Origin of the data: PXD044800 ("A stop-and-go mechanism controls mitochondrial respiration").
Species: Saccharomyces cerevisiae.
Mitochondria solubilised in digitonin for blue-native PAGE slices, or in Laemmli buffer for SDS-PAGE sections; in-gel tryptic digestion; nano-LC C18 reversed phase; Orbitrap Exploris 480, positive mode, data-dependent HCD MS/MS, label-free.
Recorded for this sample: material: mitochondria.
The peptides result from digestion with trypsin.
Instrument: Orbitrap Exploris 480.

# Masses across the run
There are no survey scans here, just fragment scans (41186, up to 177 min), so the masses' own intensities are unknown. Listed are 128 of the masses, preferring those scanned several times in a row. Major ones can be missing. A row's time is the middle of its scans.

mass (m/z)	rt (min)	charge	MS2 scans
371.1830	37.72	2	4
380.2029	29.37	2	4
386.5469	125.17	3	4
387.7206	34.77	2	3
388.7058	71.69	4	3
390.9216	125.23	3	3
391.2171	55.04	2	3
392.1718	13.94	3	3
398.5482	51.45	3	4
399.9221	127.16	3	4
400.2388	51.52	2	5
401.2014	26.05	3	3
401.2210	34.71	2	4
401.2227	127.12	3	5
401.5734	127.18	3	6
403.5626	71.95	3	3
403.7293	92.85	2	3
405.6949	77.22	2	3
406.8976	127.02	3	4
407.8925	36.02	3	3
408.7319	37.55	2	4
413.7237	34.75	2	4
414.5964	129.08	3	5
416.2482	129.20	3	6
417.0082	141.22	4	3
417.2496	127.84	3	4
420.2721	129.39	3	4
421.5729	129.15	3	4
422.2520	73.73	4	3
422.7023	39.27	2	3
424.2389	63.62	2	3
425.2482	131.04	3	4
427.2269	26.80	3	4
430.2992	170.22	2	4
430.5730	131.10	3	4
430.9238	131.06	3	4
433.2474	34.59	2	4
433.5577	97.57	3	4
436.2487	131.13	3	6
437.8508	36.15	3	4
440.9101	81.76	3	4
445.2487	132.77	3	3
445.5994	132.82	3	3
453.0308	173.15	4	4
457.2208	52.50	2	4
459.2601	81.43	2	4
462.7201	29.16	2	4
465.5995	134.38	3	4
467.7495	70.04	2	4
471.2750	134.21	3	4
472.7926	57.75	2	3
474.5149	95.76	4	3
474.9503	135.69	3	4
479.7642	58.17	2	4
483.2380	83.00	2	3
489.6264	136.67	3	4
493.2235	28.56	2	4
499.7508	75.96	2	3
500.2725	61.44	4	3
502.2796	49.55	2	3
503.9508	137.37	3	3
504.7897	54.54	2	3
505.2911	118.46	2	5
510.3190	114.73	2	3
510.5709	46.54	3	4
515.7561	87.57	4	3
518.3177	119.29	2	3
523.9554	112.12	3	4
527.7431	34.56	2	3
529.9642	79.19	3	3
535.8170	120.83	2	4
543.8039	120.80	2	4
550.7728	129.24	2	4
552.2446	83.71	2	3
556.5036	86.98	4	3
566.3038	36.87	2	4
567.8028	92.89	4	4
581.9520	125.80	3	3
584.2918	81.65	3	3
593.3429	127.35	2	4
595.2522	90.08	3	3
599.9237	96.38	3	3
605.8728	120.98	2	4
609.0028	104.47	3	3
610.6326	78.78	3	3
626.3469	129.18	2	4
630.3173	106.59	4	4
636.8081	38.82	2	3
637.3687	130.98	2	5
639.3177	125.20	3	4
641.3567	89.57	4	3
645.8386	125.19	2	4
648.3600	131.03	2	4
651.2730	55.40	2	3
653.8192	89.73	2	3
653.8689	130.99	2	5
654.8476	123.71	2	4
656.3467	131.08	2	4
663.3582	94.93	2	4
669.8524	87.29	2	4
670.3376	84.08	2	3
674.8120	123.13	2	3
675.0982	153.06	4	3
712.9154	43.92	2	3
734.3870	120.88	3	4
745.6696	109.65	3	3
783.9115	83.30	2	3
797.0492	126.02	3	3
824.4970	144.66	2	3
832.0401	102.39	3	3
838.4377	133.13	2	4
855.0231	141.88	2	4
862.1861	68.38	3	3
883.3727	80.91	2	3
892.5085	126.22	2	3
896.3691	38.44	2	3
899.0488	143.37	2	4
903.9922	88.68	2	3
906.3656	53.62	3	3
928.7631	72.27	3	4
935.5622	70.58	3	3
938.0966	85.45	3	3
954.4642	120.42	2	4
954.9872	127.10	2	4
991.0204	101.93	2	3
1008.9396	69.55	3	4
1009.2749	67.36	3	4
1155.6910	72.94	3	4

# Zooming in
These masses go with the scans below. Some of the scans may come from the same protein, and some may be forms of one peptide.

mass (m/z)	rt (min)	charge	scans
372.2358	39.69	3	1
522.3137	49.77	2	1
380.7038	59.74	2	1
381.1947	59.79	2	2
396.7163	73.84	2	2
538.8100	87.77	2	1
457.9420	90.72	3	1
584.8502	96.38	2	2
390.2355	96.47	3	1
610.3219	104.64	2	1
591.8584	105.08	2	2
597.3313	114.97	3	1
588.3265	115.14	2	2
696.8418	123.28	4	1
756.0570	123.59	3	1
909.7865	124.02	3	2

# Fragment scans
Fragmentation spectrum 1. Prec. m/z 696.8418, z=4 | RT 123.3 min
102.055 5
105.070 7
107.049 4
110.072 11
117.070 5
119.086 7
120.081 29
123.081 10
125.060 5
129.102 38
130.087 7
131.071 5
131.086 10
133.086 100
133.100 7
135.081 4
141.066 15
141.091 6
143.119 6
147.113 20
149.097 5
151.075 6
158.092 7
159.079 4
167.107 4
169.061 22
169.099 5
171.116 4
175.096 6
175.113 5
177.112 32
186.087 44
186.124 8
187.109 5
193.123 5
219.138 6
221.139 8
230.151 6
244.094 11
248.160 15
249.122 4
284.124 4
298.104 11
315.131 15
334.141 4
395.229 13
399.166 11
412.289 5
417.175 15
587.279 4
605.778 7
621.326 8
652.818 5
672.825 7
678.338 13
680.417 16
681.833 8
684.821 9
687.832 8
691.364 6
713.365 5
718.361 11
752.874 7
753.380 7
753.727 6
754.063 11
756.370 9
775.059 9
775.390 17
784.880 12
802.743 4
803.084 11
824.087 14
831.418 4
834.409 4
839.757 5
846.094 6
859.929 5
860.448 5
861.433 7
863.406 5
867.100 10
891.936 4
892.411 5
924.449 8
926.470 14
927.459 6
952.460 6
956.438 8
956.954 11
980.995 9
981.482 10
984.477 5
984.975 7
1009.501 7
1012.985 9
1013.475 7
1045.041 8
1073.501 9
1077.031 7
Sequence: ANEFGIKLEDVSITH[Carbamidomethyl]M[Oxidation]TFGPEFTK, probability 0.65
Fragment matches:
102.06	imm E
110.07	imm H
120.08	imm F
129.10	y1-H2O
130.09	y1-NH3
147.11	y1
158.09	a2
169.06	b2-NH3
186.09	b2
230.15	y2-H2O
248.16	y2
284.12	GPE internal
298.10	b3-NH3
315.13	b3
334.14	EFG internal
395.23	y3
621.33	y5
652.82	y11-CH4SO 2+
678.34	y6
684.82	y11 2+
718.36	y18 3+
752.87	y13-CH4SO 2+
753.38	y13-CH4SO 2+ isotope
775.06	y20 3+
775.39	y20 3+ isotope
784.88	y13 2+
824.09	y21 3+
834.41	y14 2+
859.93	y15-CH4SO 2+
867.10	y22 3+
891.94	y15 2+
924.45	y16-CH4SO 2+
926.47	y8
956.44	y16 2+
981.00	y17-CH4SO 2+
1009.50	y9-CH4SO
1012.99	y17 2+
1045.04	y18-CH4SO 2+
1073.50	y9
1077.03	y18 2+

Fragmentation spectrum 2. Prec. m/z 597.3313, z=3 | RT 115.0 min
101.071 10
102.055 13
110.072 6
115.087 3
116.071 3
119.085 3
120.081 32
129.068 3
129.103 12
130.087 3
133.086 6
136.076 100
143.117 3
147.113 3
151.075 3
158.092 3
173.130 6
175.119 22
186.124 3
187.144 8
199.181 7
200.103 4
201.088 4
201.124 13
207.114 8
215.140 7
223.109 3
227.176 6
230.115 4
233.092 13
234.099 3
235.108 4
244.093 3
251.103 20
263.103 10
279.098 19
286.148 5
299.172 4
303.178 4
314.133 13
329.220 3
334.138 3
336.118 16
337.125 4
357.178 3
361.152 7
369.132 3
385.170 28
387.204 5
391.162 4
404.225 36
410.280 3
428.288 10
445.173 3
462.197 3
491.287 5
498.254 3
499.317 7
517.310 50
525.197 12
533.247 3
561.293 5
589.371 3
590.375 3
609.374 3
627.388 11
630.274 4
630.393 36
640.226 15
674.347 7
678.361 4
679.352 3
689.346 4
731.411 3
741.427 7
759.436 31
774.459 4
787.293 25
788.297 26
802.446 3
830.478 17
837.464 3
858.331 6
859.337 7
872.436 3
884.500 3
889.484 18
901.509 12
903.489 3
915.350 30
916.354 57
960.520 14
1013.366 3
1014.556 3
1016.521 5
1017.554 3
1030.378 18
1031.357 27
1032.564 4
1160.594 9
Sequence: KSIVAQFDAAELITQR, probability 0.99
Fragment matches:
101.07	imm Q
102.06	imm E
120.08	imm F
158.09	y1-NH3
175.12	y1
286.15	y2-NH3
299.17	VAQ internal
303.18	y2
329.22	b3
334.14	FDA internal
387.20	y3-NH3
391.16	QFD internal
404.23	y3
410.28	b4-H2O
428.29	b4
462.20	AQFD internal
499.32	b5
517.31	y4
609.37	b6-H2O
627.39	b6
630.39	y5
741.43	y6-H2O
759.44	y6
774.46	b7
830.48	y7
872.44	b8-NH3
884.50	y8-NH3
889.48	b8
901.51	y8
960.52	b9
1016.52	y9
1160.59	b11

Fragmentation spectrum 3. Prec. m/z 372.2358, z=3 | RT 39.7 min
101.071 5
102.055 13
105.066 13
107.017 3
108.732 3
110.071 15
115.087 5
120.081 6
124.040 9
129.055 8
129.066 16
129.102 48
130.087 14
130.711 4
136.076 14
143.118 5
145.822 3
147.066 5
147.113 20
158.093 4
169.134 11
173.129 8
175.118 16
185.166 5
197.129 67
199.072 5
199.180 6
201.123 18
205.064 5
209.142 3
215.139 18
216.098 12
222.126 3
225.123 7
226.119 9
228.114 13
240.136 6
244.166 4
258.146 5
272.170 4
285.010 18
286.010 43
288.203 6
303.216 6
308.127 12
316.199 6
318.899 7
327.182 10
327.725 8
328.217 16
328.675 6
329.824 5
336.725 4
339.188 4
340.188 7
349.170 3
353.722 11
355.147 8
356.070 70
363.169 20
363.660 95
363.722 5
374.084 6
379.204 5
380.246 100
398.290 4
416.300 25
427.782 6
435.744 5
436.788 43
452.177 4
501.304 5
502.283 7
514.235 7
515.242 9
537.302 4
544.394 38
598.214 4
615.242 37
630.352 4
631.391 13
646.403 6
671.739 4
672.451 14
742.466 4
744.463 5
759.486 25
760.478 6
Sequence: EIISQKIRK, probability 0.99
Fragment matches:
101.07	imm Q
102.06	a1
129.10	y1-H2O
130.09	y1-NH3
147.11	y1
215.14	a2
225.12	b2-H2O
303.22	y2
336.73	y5 2+
380.25	y6 2+
398.29	y3-H2O
416.30	y3
427.78	y7-H2O 2+
436.79	y7 2+
544.39	y4
672.45	y5
742.47	y6-NH3
759.49	y6

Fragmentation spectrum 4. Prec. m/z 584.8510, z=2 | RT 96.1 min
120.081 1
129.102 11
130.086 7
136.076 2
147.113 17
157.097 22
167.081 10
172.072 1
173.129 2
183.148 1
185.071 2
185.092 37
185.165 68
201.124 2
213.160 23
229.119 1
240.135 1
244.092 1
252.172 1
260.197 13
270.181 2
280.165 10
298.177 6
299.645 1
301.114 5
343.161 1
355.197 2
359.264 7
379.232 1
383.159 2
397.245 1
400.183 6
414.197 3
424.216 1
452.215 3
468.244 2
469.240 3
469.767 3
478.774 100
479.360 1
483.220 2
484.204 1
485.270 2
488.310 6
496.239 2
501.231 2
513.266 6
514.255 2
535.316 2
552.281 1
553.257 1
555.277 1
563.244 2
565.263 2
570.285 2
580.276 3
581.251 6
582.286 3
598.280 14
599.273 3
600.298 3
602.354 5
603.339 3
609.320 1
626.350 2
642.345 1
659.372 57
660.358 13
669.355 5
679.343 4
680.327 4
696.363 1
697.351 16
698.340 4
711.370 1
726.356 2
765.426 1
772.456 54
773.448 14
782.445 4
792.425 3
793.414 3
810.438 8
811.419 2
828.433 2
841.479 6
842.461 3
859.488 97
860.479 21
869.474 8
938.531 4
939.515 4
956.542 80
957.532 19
Sequence: VLPSIGNEVLK, probability 0.99
Fragment matches:
129.10	y1-H2O
130.09	y1-NH3
147.11	y1
157.10	PS-CO internal
167.08	PS-H2O internal
172.07	GN internal
173.13	SI-CO internal
185.09	PS internal
185.17	a2
201.12	SI internal
213.16	b2
229.12	EV internal
244.09	NE internal
260.20	y2
280.17	LPS-H2O internal
298.18	LPS internal
301.11	GNE internal
343.16	NEV internal
355.20	PSIG internal
359.26	y3
379.23	b4-H2O
397.25	b4
400.18	GNEV internal
414.20	IGNE internal
469.24	PSIGN internal
469.77	y9-H2O 2+
478.77	y9 2+
488.31	y4
535.32	y10 2+
598.28	PSIGNE internal
602.35	y5
642.35	y6-NH3
659.37	y6
772.46	y7
782.45	a8
792.43	b8-H2O
793.41	b8-NH3
810.44	b8
841.48	y8-H2O
842.46	y8-NH3
859.49	y8
938.53	y9-H2O
939.52	y9-NH3
956.54	y9

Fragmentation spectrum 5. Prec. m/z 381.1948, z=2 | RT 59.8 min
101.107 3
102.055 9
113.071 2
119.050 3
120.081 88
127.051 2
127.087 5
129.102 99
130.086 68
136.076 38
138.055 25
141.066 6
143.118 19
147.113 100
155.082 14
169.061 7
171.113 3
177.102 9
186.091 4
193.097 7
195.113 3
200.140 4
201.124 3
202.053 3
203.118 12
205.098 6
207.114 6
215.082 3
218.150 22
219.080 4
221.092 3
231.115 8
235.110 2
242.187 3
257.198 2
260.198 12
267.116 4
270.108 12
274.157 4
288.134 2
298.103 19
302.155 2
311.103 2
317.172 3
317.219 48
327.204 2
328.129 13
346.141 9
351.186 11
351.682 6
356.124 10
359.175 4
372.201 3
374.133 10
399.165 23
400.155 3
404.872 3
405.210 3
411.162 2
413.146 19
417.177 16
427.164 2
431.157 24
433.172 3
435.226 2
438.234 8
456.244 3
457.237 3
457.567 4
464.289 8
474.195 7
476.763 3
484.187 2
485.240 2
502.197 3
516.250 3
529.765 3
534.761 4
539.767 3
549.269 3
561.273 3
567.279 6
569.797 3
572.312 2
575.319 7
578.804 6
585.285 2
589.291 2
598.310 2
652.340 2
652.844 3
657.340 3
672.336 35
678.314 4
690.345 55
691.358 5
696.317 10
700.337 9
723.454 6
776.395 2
Sequence: AN[Ammonia-loss]EFGIK, probability 0.75
Fragment matches:
101.11	imm K
102.06	imm E
120.08	imm F
129.10	y1-H2O
130.09	y1-NH3
141.07	a2
143.12	GI-CO internal
147.11	y1
169.06	b2
171.11	GI internal
177.10	FG-CO internal
205.10	FG internal
242.19	y2-H2O
260.20	y2
270.11	a3
298.10	b3
317.22	y3
356.12	N[Ammonia-loss]EF-H2O internal
374.13	N[Ammonia-loss]EF internal
427.16	b4-H2O
431.16	N[Ammonia-loss]EFG internal
464.29	y4
484.19	b5-H2O
502.20	b5
575.32	y5-H2O
672.34	y6-H2O
690.35	y6

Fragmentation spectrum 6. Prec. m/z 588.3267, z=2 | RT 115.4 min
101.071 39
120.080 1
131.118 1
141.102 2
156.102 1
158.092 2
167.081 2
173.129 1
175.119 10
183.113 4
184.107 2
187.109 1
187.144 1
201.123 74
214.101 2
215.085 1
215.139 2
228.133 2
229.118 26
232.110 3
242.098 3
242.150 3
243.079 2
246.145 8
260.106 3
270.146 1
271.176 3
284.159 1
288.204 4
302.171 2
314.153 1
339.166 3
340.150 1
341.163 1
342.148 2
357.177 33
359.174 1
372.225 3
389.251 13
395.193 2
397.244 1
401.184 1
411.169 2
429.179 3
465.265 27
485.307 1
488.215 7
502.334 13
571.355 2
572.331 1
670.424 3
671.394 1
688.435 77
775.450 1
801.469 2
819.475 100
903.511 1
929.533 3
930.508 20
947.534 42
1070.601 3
Sequence: DLQMVSLTLR, probability 0.99
Fragment matches:
101.07	imm Q
158.09	y1-NH3
175.12	y1
187.11	VS internal
187.14	LT-CO internal
201.12	a2
215.14	LT internal
229.12	b2
232.11	QM-CO internal
242.15	LQ internal
260.11	QM internal
271.18	y2-NH3
284.16	SLT-H2O internal
288.20	y2
302.17	SLT internal
339.17	b3-H2O
340.15	b3-NH3
357.18	b3
359.17	QMV internal
372.23	y3-NH3
389.25	y3
465.27	y8-H2O 2+
485.31	y4-NH3
488.22	b4
502.33	y4
571.36	y5-H2O
670.42	y6-H2O
688.44	y6
801.47	y7-H2O
819.48	y7
930.51	y8-NH3
947.53	y8

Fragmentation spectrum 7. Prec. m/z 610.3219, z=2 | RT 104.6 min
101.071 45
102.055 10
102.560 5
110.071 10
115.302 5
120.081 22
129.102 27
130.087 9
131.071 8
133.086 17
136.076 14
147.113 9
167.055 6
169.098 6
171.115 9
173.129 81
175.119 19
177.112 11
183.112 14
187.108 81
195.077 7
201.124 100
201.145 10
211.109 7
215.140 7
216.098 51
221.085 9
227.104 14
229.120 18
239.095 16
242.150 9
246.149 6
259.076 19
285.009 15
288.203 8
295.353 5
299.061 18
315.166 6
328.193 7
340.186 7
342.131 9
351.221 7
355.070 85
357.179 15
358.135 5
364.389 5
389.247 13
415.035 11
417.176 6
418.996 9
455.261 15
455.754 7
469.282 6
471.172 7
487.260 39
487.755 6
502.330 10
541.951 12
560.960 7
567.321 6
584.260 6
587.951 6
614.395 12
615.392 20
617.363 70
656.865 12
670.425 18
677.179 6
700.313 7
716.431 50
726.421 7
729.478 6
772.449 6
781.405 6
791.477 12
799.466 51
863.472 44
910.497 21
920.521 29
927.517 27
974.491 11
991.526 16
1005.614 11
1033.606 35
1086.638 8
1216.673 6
Relative to scan 6, the neutral mass is about 43.99 Da heavier. Shared peaks include that scan's b2, b3, y1, y2, y3 and y4. Moved by the same mass: that scan's y7 to 863.47, y8 to 991.53.
Sequence: DLQM[Oxidation]VS[Formyl]LTLR, probability 0.90
Fragment matches:
101.07	imm Q
175.12	y1
201.12	a2
211.11	b2-H2O
229.12	b2
288.20	y2
357.18	b3
389.25	y3
487.26	y8-H2O 2+
487.76	y8-NH3 2+
502.33	y4
617.36	y5
716.43	y6
799.47	y7-CH4SO
863.47	y7
974.49	y8-NH3
991.53	y8

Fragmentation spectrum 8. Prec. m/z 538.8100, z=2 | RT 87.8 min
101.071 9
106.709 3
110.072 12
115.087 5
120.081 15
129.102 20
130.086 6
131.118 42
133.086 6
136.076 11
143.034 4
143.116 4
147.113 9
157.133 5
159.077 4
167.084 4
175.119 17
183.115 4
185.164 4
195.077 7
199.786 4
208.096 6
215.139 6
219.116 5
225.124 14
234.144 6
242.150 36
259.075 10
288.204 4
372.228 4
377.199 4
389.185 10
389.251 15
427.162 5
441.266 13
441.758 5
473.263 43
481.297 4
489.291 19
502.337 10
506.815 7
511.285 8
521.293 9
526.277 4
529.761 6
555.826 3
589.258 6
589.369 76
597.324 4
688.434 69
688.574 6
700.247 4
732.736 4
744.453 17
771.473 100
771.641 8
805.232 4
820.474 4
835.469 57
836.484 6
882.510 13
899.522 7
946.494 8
Against scan 6, this peptide measures about 99.03 Da lighter. Shared peaks include scan 6's y1, y2, y3, y4 and y6. Shifted by that mass: that scan's b4 to 389.19 (b3 here).
Sequence: LQM[Oxidation]VSLTLR, probability 0.99
Fragment matches:
101.07	imm Q
175.12	y1
215.14	LT internal
225.12	b2-NH3
242.15	b2
288.20	y2
372.23	y3-NH3
389.19	b3
389.25	y3
473.26	y8-H2O 2+
502.34	y4
506.82	parent-CH4SO 2+
511.29	b5-CH4SO
589.37	y5
688.43	y6
771.47	y7-CH4SO
835.47	y7
946.49	y8-NH3

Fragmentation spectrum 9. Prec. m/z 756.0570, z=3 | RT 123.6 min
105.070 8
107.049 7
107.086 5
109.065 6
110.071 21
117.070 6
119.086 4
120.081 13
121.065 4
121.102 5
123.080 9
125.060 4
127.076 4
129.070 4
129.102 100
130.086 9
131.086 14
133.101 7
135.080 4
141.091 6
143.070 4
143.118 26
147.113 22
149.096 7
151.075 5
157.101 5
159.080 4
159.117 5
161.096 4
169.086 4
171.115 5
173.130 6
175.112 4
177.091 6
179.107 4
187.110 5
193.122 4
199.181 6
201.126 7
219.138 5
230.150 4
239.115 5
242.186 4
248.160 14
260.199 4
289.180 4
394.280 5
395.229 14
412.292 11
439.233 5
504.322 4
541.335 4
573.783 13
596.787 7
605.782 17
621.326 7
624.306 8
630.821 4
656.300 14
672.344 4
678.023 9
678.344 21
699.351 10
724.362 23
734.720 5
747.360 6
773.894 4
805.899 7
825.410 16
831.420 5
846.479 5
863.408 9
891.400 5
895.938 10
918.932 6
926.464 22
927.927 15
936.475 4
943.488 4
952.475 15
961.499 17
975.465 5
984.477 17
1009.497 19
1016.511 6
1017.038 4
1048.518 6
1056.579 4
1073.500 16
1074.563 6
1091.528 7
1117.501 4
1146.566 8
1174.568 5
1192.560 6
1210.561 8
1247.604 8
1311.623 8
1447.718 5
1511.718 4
Sequence: GIKLEDVSITHM[Oxidation]TFGPEFTK, probability 0.90
Fragment matches:
110.07	imm H
120.08	imm F
129.10	y1-H2O
130.09	y1-NH3
143.12	a2
147.11	y1
171.12	b2
187.11	VS internal
230.15	y2-H2O
239.12	TH internal
242.19	IK internal
248.16	y2
394.28	b4-H2O
395.23	y3
412.29	b4
439.23	SITH internal
541.34	b5
573.78	y10-CH4SO 2+
605.78	y10 2+
621.33	y5
624.31	y11-CH4SO 2+
656.30	y11 2+
678.34	y6
699.35	y18 3+
734.72	parent-CH4SO 3+
747.36	y13-H2O 2+
773.89	y14-CH4SO 2+
805.90	y14 2+
825.41	y7
863.41	y15 2+
895.94	y16-CH4SO 2+
918.93	y16-H2O 2+
926.46	y8
927.93	y16 2+
936.48	b17 2+
952.48	y17-CH4SO 2+
975.47	y17-H2O 2+
984.48	y17 2+
1009.50	y9-CH4SO
1048.52	y18 2+
1073.50	y9
1146.57	y10-CH4SO
1192.56	y10-H2O
1210.56	y10
1247.60	y11-CH4SO
1447.72	y13-CH4SO
1511.72	y13

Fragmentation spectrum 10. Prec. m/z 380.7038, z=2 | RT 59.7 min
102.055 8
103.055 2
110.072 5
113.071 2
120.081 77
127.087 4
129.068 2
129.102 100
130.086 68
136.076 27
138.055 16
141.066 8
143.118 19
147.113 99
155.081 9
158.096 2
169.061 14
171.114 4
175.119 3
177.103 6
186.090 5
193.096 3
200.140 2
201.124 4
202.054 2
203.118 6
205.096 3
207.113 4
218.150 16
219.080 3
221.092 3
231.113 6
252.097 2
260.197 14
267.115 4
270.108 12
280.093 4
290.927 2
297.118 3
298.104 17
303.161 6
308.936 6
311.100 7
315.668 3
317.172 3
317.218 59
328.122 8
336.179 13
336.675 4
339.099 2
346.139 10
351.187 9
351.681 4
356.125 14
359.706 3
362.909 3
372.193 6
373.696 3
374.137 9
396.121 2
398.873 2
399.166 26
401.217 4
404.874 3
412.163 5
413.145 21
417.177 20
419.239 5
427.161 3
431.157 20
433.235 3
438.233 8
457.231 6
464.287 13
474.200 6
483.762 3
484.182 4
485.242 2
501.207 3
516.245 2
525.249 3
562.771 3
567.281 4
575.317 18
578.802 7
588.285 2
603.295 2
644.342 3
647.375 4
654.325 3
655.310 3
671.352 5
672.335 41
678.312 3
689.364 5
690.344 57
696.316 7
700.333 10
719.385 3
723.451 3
Sequence: ANE[Dehydrated]FGIK, probability 0.90
Fragment matches:
120.08	imm F
129.10	y1-H2O
130.09	y1-NH3
143.12	GI-CO internal
147.11	y1
169.06	b2-NH3
171.11	GI internal
177.10	FG-CO internal
186.09	b2
205.10	FG internal
260.20	y2
280.09	b3-NH3
297.12	b3
317.22	y3
336.18	y6-H2O 2+
336.68	y6-NH3 2+
372.19	parent-NH3 2+
427.16	b4-NH3
464.29	y4
484.18	b5-NH3
501.21	b5
575.32	y5
671.35	y6-H2O
672.34	y6-NH3
689.36	y6

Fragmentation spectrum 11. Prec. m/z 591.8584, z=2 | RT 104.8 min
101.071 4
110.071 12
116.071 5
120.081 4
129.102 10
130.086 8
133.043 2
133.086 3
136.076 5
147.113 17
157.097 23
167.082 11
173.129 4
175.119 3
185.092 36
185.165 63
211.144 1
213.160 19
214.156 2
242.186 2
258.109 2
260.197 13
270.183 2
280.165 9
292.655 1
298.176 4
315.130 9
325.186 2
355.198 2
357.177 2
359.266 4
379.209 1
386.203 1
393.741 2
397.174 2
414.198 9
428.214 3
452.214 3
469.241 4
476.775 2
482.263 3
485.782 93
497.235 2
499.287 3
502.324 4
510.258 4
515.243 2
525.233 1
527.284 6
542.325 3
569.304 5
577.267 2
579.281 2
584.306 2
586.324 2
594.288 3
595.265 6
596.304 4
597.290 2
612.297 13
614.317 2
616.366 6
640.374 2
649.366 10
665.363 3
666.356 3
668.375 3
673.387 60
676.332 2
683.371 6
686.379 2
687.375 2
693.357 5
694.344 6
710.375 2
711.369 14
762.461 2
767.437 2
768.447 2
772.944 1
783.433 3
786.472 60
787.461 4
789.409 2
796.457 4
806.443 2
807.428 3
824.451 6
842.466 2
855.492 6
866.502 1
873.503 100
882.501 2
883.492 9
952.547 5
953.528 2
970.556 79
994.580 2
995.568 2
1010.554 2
Compared with scan 4, this peptide measures about 14.01 Da heavier. The peaks in common include that scan's b2, y1, y2 and y3. Moved by the same mass: scan 4's b8 to 824.45, y4 to 502.32, y5 to 616.37, y6 to 673.39, y7 to 786.47.
Sequence: VLPSIGNE[Methyl]VLK, probability 0.90
Fragment matches:
129.10	y1-H2O
130.09	y1-NH3
147.11	y1
157.10	PS-CO internal
167.08	PS-H2O internal
185.09	PS internal
185.17	a2
211.14	LP internal
213.16	b2
242.19	y2-H2O
258.11	NE[Methyl] internal
260.20	y2
280.17	LPS-H2O internal
298.18	LPS internal
315.13	GNE[Methyl] internal
355.20	PSIG internal
357.18	NE[Methyl]V internal
359.27	y3
393.74	y7 2+
414.20	GNE[Methyl]V internal
428.21	IGNE[Methyl] internal
469.24	PSIGN internal
476.78	y9-H2O 2+
485.78	y9 2+
502.32	y4
542.33	y10 2+
612.30	PSIGNE[Methyl] internal
616.37	y5
673.39	y6
786.47	y7
796.46	a8
806.44	b8-H2O
807.43	b8-NH3
824.45	b8
855.49	y8-H2O
873.50	y8
952.55	y9-H2O
953.53	y9-NH3
970.56	y9

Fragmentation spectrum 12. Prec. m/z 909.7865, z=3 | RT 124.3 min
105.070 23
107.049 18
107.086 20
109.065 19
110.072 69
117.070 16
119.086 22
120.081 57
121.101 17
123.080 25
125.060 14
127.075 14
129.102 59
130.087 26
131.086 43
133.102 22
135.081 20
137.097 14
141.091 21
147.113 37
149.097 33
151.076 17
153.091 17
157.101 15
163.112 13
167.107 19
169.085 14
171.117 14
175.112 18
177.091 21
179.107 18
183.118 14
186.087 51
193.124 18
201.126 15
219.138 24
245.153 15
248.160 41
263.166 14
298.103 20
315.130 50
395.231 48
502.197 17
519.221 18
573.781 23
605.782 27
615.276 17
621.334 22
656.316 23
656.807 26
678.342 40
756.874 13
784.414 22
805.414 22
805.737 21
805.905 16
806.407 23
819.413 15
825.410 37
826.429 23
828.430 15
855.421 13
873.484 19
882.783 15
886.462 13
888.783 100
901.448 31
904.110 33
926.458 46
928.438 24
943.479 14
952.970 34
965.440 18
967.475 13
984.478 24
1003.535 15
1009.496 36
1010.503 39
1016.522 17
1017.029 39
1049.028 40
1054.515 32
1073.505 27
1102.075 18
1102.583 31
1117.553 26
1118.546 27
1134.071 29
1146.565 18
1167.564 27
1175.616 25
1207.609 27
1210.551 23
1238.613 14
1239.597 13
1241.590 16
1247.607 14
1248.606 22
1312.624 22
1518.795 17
Against scan 9, the neutral mass is about 461.19 Da heavier. Shared peaks include that scan's y7, y8, y9, y10, y10 2+, y11 2+, y14 2+ and y17 2+. Moved by the same mass: that scan's b4 to 873.48 (b8 here).
Sequence: ANEFGIKLEDVSITHM[Oxidation]TFGPEFTK, probability 0.99
Fragment matches:
110.07	imm H
120.08	imm F
129.10	y1-H2O
130.09	y1-NH3
147.11	y1
186.09	b2
248.16	y2
298.10	b3-NH3
315.13	b3
395.23	y3
502.20	b5-NH3
519.22	b5
573.78	y10-CH4SO 2+
605.78	y10 2+
615.28	b6-NH3
621.33	y5
656.32	y11 2+
678.34	y6
805.91	y14 2+
806.41	y14 2+ isotope
819.41	b15-NH3 2+
825.41	y7
873.48	b8
901.45	b16 2+
904.11	parent-NH3 3+
926.46	y8
984.48	y17 2+
1009.50	y9-CH4SO
1010.50	y9-CH4SO isotope
1073.51	y9
1117.55	b10
1146.57	y10-CH4SO
1210.55	y10
1247.61	y11-CH4SO

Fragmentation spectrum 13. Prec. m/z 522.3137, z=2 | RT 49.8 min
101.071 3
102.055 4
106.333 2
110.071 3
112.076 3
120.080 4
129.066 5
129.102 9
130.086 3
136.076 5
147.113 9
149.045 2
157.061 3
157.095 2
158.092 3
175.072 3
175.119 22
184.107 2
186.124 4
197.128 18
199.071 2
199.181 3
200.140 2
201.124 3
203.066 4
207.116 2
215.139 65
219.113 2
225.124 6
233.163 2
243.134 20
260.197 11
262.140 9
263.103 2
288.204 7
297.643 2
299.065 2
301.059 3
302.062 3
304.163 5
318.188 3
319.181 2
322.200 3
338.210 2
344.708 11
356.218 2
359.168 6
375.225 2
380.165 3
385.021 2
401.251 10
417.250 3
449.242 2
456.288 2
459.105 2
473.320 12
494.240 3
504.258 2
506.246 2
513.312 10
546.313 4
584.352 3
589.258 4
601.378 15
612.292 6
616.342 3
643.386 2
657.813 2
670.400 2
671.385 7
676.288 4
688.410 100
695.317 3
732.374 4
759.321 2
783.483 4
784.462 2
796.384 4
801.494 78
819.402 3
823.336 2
Compared with scan 3, the neutral mass is about 71.07 Da lighter. Moved by the same mass, divided by the ion's charge: scan 3's y4 to 473.32 (y3 here), y5 to 601.38 (y4 here), y6 to 688.41 (y5 here), y6 2+ to 344.71 (y5 2+ here), y7 2+ to 401.25 (y6 2+ here).
Sequence: EIISQK[Carbamidomethyl]IR, probability 0.90
Fragment matches:
101.07	imm Q
102.06	a1
158.09	y1-NH3
175.12	y1
201.12	IS internal
215.14	a2
225.12	b2-H2O
243.13	b2
288.20	y2
338.21	b3-H2O
344.71	y5 2+
356.22	b3
401.25	y6 2+
473.32	y3
513.31	parent-H2O 2+
584.35	y4-NH3
601.38	y4
670.40	y5-H2O
671.39	y5-NH3
688.41	y5
783.48	y6-H2O
784.46	y6-NH3
801.49	y6

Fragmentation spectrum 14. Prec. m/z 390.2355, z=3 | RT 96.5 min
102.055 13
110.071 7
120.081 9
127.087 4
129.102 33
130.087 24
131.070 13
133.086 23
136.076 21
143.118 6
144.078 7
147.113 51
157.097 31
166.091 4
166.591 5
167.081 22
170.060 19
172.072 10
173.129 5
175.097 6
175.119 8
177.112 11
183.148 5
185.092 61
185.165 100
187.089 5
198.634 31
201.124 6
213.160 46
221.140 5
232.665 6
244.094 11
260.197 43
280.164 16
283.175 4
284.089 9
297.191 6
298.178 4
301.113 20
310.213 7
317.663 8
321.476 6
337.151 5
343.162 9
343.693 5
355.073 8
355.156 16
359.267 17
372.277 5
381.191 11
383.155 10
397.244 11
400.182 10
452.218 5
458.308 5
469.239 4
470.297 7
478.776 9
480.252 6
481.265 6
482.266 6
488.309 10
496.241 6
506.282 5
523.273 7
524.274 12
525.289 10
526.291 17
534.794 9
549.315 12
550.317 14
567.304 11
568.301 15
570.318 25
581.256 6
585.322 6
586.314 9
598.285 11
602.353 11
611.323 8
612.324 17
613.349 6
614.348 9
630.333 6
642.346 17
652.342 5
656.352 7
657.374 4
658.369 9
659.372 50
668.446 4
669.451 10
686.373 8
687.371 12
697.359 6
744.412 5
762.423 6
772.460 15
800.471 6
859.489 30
Same neutral mass as scan 4, in a different charge state and at about the same time. Recurring here: that scan's y2, y3, y4, y5, y6, y7, y8 and y9 2+.
Sequence: VLPSIGNEVLK, probability 0.99
Fragment matches:
102.06	imm E
129.10	y1-H2O
130.09	y1-NH3
147.11	y1
185.17	a2
213.16	b2
260.20	y2
280.16	LPS-H2O internal
298.18	LPS internal
301.11	GNE internal
310.21	b3
343.16	NEV internal
359.27	y3
397.24	b4
400.18	GNEV internal
469.24	PSIGN internal
470.30	y4-H2O
478.78	y9 2+
488.31	y4
585.32	y5-NH3
598.29	PSIGNE internal
602.35	y5
642.35	y6-NH3
659.37	y6
772.46	y7
859.49	y8

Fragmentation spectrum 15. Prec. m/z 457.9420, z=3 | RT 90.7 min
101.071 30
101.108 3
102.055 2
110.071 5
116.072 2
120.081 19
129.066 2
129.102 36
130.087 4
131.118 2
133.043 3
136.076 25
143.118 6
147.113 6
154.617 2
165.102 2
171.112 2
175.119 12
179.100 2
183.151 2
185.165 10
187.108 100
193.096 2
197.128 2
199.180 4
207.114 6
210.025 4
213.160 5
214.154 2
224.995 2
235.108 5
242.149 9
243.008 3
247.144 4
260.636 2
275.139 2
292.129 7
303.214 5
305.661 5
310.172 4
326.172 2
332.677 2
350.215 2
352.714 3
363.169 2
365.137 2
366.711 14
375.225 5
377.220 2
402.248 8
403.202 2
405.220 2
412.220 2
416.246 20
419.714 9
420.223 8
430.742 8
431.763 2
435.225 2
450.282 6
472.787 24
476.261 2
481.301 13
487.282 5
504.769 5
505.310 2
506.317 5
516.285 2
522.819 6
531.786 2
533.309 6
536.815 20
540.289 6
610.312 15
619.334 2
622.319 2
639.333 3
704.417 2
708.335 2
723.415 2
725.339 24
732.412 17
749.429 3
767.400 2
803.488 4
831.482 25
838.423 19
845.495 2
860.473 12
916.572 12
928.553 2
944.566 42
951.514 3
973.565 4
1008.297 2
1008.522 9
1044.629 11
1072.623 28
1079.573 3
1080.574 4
Sequence: VLHRPEVLQLPA, probability 0.99
Fragment matches:
101.07	imm Q
102.06	imm E
110.07	imm H
185.17	a2
187.11	y2
213.16	b2
326.17	PEV internal
350.22	b3
366.71	b6 2+
416.25	b7 2+
472.79	b8 2+
506.32	b4
536.82	b9 2+
704.42	a6
732.41	b6
803.49	a7
831.48	b7
916.57	a8
944.57	b8
1044.63	a9
1072.62	b9

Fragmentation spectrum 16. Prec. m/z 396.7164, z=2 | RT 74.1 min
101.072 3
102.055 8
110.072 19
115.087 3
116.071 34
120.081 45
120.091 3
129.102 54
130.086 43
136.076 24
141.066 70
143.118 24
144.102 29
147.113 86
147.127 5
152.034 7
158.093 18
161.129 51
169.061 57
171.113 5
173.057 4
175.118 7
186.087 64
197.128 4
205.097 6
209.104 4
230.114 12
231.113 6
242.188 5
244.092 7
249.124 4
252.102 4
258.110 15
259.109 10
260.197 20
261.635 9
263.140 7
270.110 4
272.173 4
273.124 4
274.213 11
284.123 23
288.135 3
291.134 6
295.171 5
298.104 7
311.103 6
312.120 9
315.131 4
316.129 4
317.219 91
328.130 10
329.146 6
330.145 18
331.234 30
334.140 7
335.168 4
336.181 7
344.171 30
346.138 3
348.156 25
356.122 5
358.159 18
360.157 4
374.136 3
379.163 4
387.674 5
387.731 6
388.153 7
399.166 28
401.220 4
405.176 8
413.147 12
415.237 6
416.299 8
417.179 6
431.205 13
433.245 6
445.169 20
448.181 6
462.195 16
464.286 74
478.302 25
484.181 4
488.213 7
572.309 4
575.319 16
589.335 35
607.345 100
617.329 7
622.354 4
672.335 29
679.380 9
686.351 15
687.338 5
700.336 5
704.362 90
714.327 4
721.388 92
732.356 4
Compared with scan 10, this peptide measures about 32.03 Da heavier. Shared peaks include scan 10's b2, y1, y2, y3 and y4. Shifted by that mass: that scan's b3 to 329.15, y5 to 607.35, y6 to 721.39.
Sequence: ANE[Methyl]FGIK, probability 0.90
Fragment matches:
120.08	imm F
129.10	y1-H2O
130.09	y1-NH3
143.12	GI-CO internal
147.11	y1
158.09	a2
169.06	b2-NH3
171.11	GI internal
186.09	b2
205.10	FG internal
230.11	NE[Methyl]-CO internal
242.19	y2-H2O
258.11	NE[Methyl] internal
260.20	y2
263.14	E[Methyl]F-CO internal
273.12	E[Methyl]F-H2O internal
291.13	E[Methyl]F internal
295.17	y5-H2O 2+
312.12	b3-NH3
317.22	y3
329.15	b3
330.15	E[Methyl]FG-H2O internal
348.16	E[Methyl]FG internal
405.18	NE[Methyl]F internal
462.20	NE[Methyl]FG internal
464.29	y4
589.34	y5-H2O
607.35	y5
704.36	y6-NH3
721.39	y6

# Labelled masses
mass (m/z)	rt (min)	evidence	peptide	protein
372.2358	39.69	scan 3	EIISQKIRK	PHB1
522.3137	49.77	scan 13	EIISQK[Carbamidomethyl]IR	PHB1
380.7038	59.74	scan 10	ANE[Dehydrated]FGIK	PHB1
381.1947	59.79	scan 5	AN[Ammonia-loss]EFGIK (uncertain)	PHB1, if the peptide is right
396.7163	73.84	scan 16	ANE[Methyl]FGIK	PHB1
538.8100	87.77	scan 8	LQM[Oxidation]VSLTLR	PHB1
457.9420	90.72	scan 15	VLHRPEVLQLPA	PHB1
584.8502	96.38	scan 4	VLPSIGNEVLK	PHB1
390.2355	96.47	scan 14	VLPSIGNEVLK	PHB1
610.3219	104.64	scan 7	DLQM[Oxidation]VS[Formyl]LTLR	PHB1
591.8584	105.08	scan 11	VLPSIGNE[Methyl]VLK	PHB1
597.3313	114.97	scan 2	KSIVAQFDAAELITQR	PHB1
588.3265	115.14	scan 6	DLQMVSLTLR	PHB1
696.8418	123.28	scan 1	ANEFGIKLEDVSITH[Carbamidomethyl]M[Oxidation]TFGPEFTK (uncertain)	PHB1, if the peptide is right
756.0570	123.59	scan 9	GIKLEDVSITHM[Oxidation]TFGPEFTK	PHB1
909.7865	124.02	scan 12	ANEFGIKLEDVSITHM[Oxidation]TFGPEFTK	PHB1

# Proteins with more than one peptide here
- Scans 2, 3, 4, 6, 7, 8, 9, 10, 11, 12, 13, 14, 15 and 16: 10 peptides of Prohibitin-1 (PHB1, P40961). These scans cover residues 86-107, 120-154 and 160-183 of its 287 residues. Scans 1 and 5 may belong here too.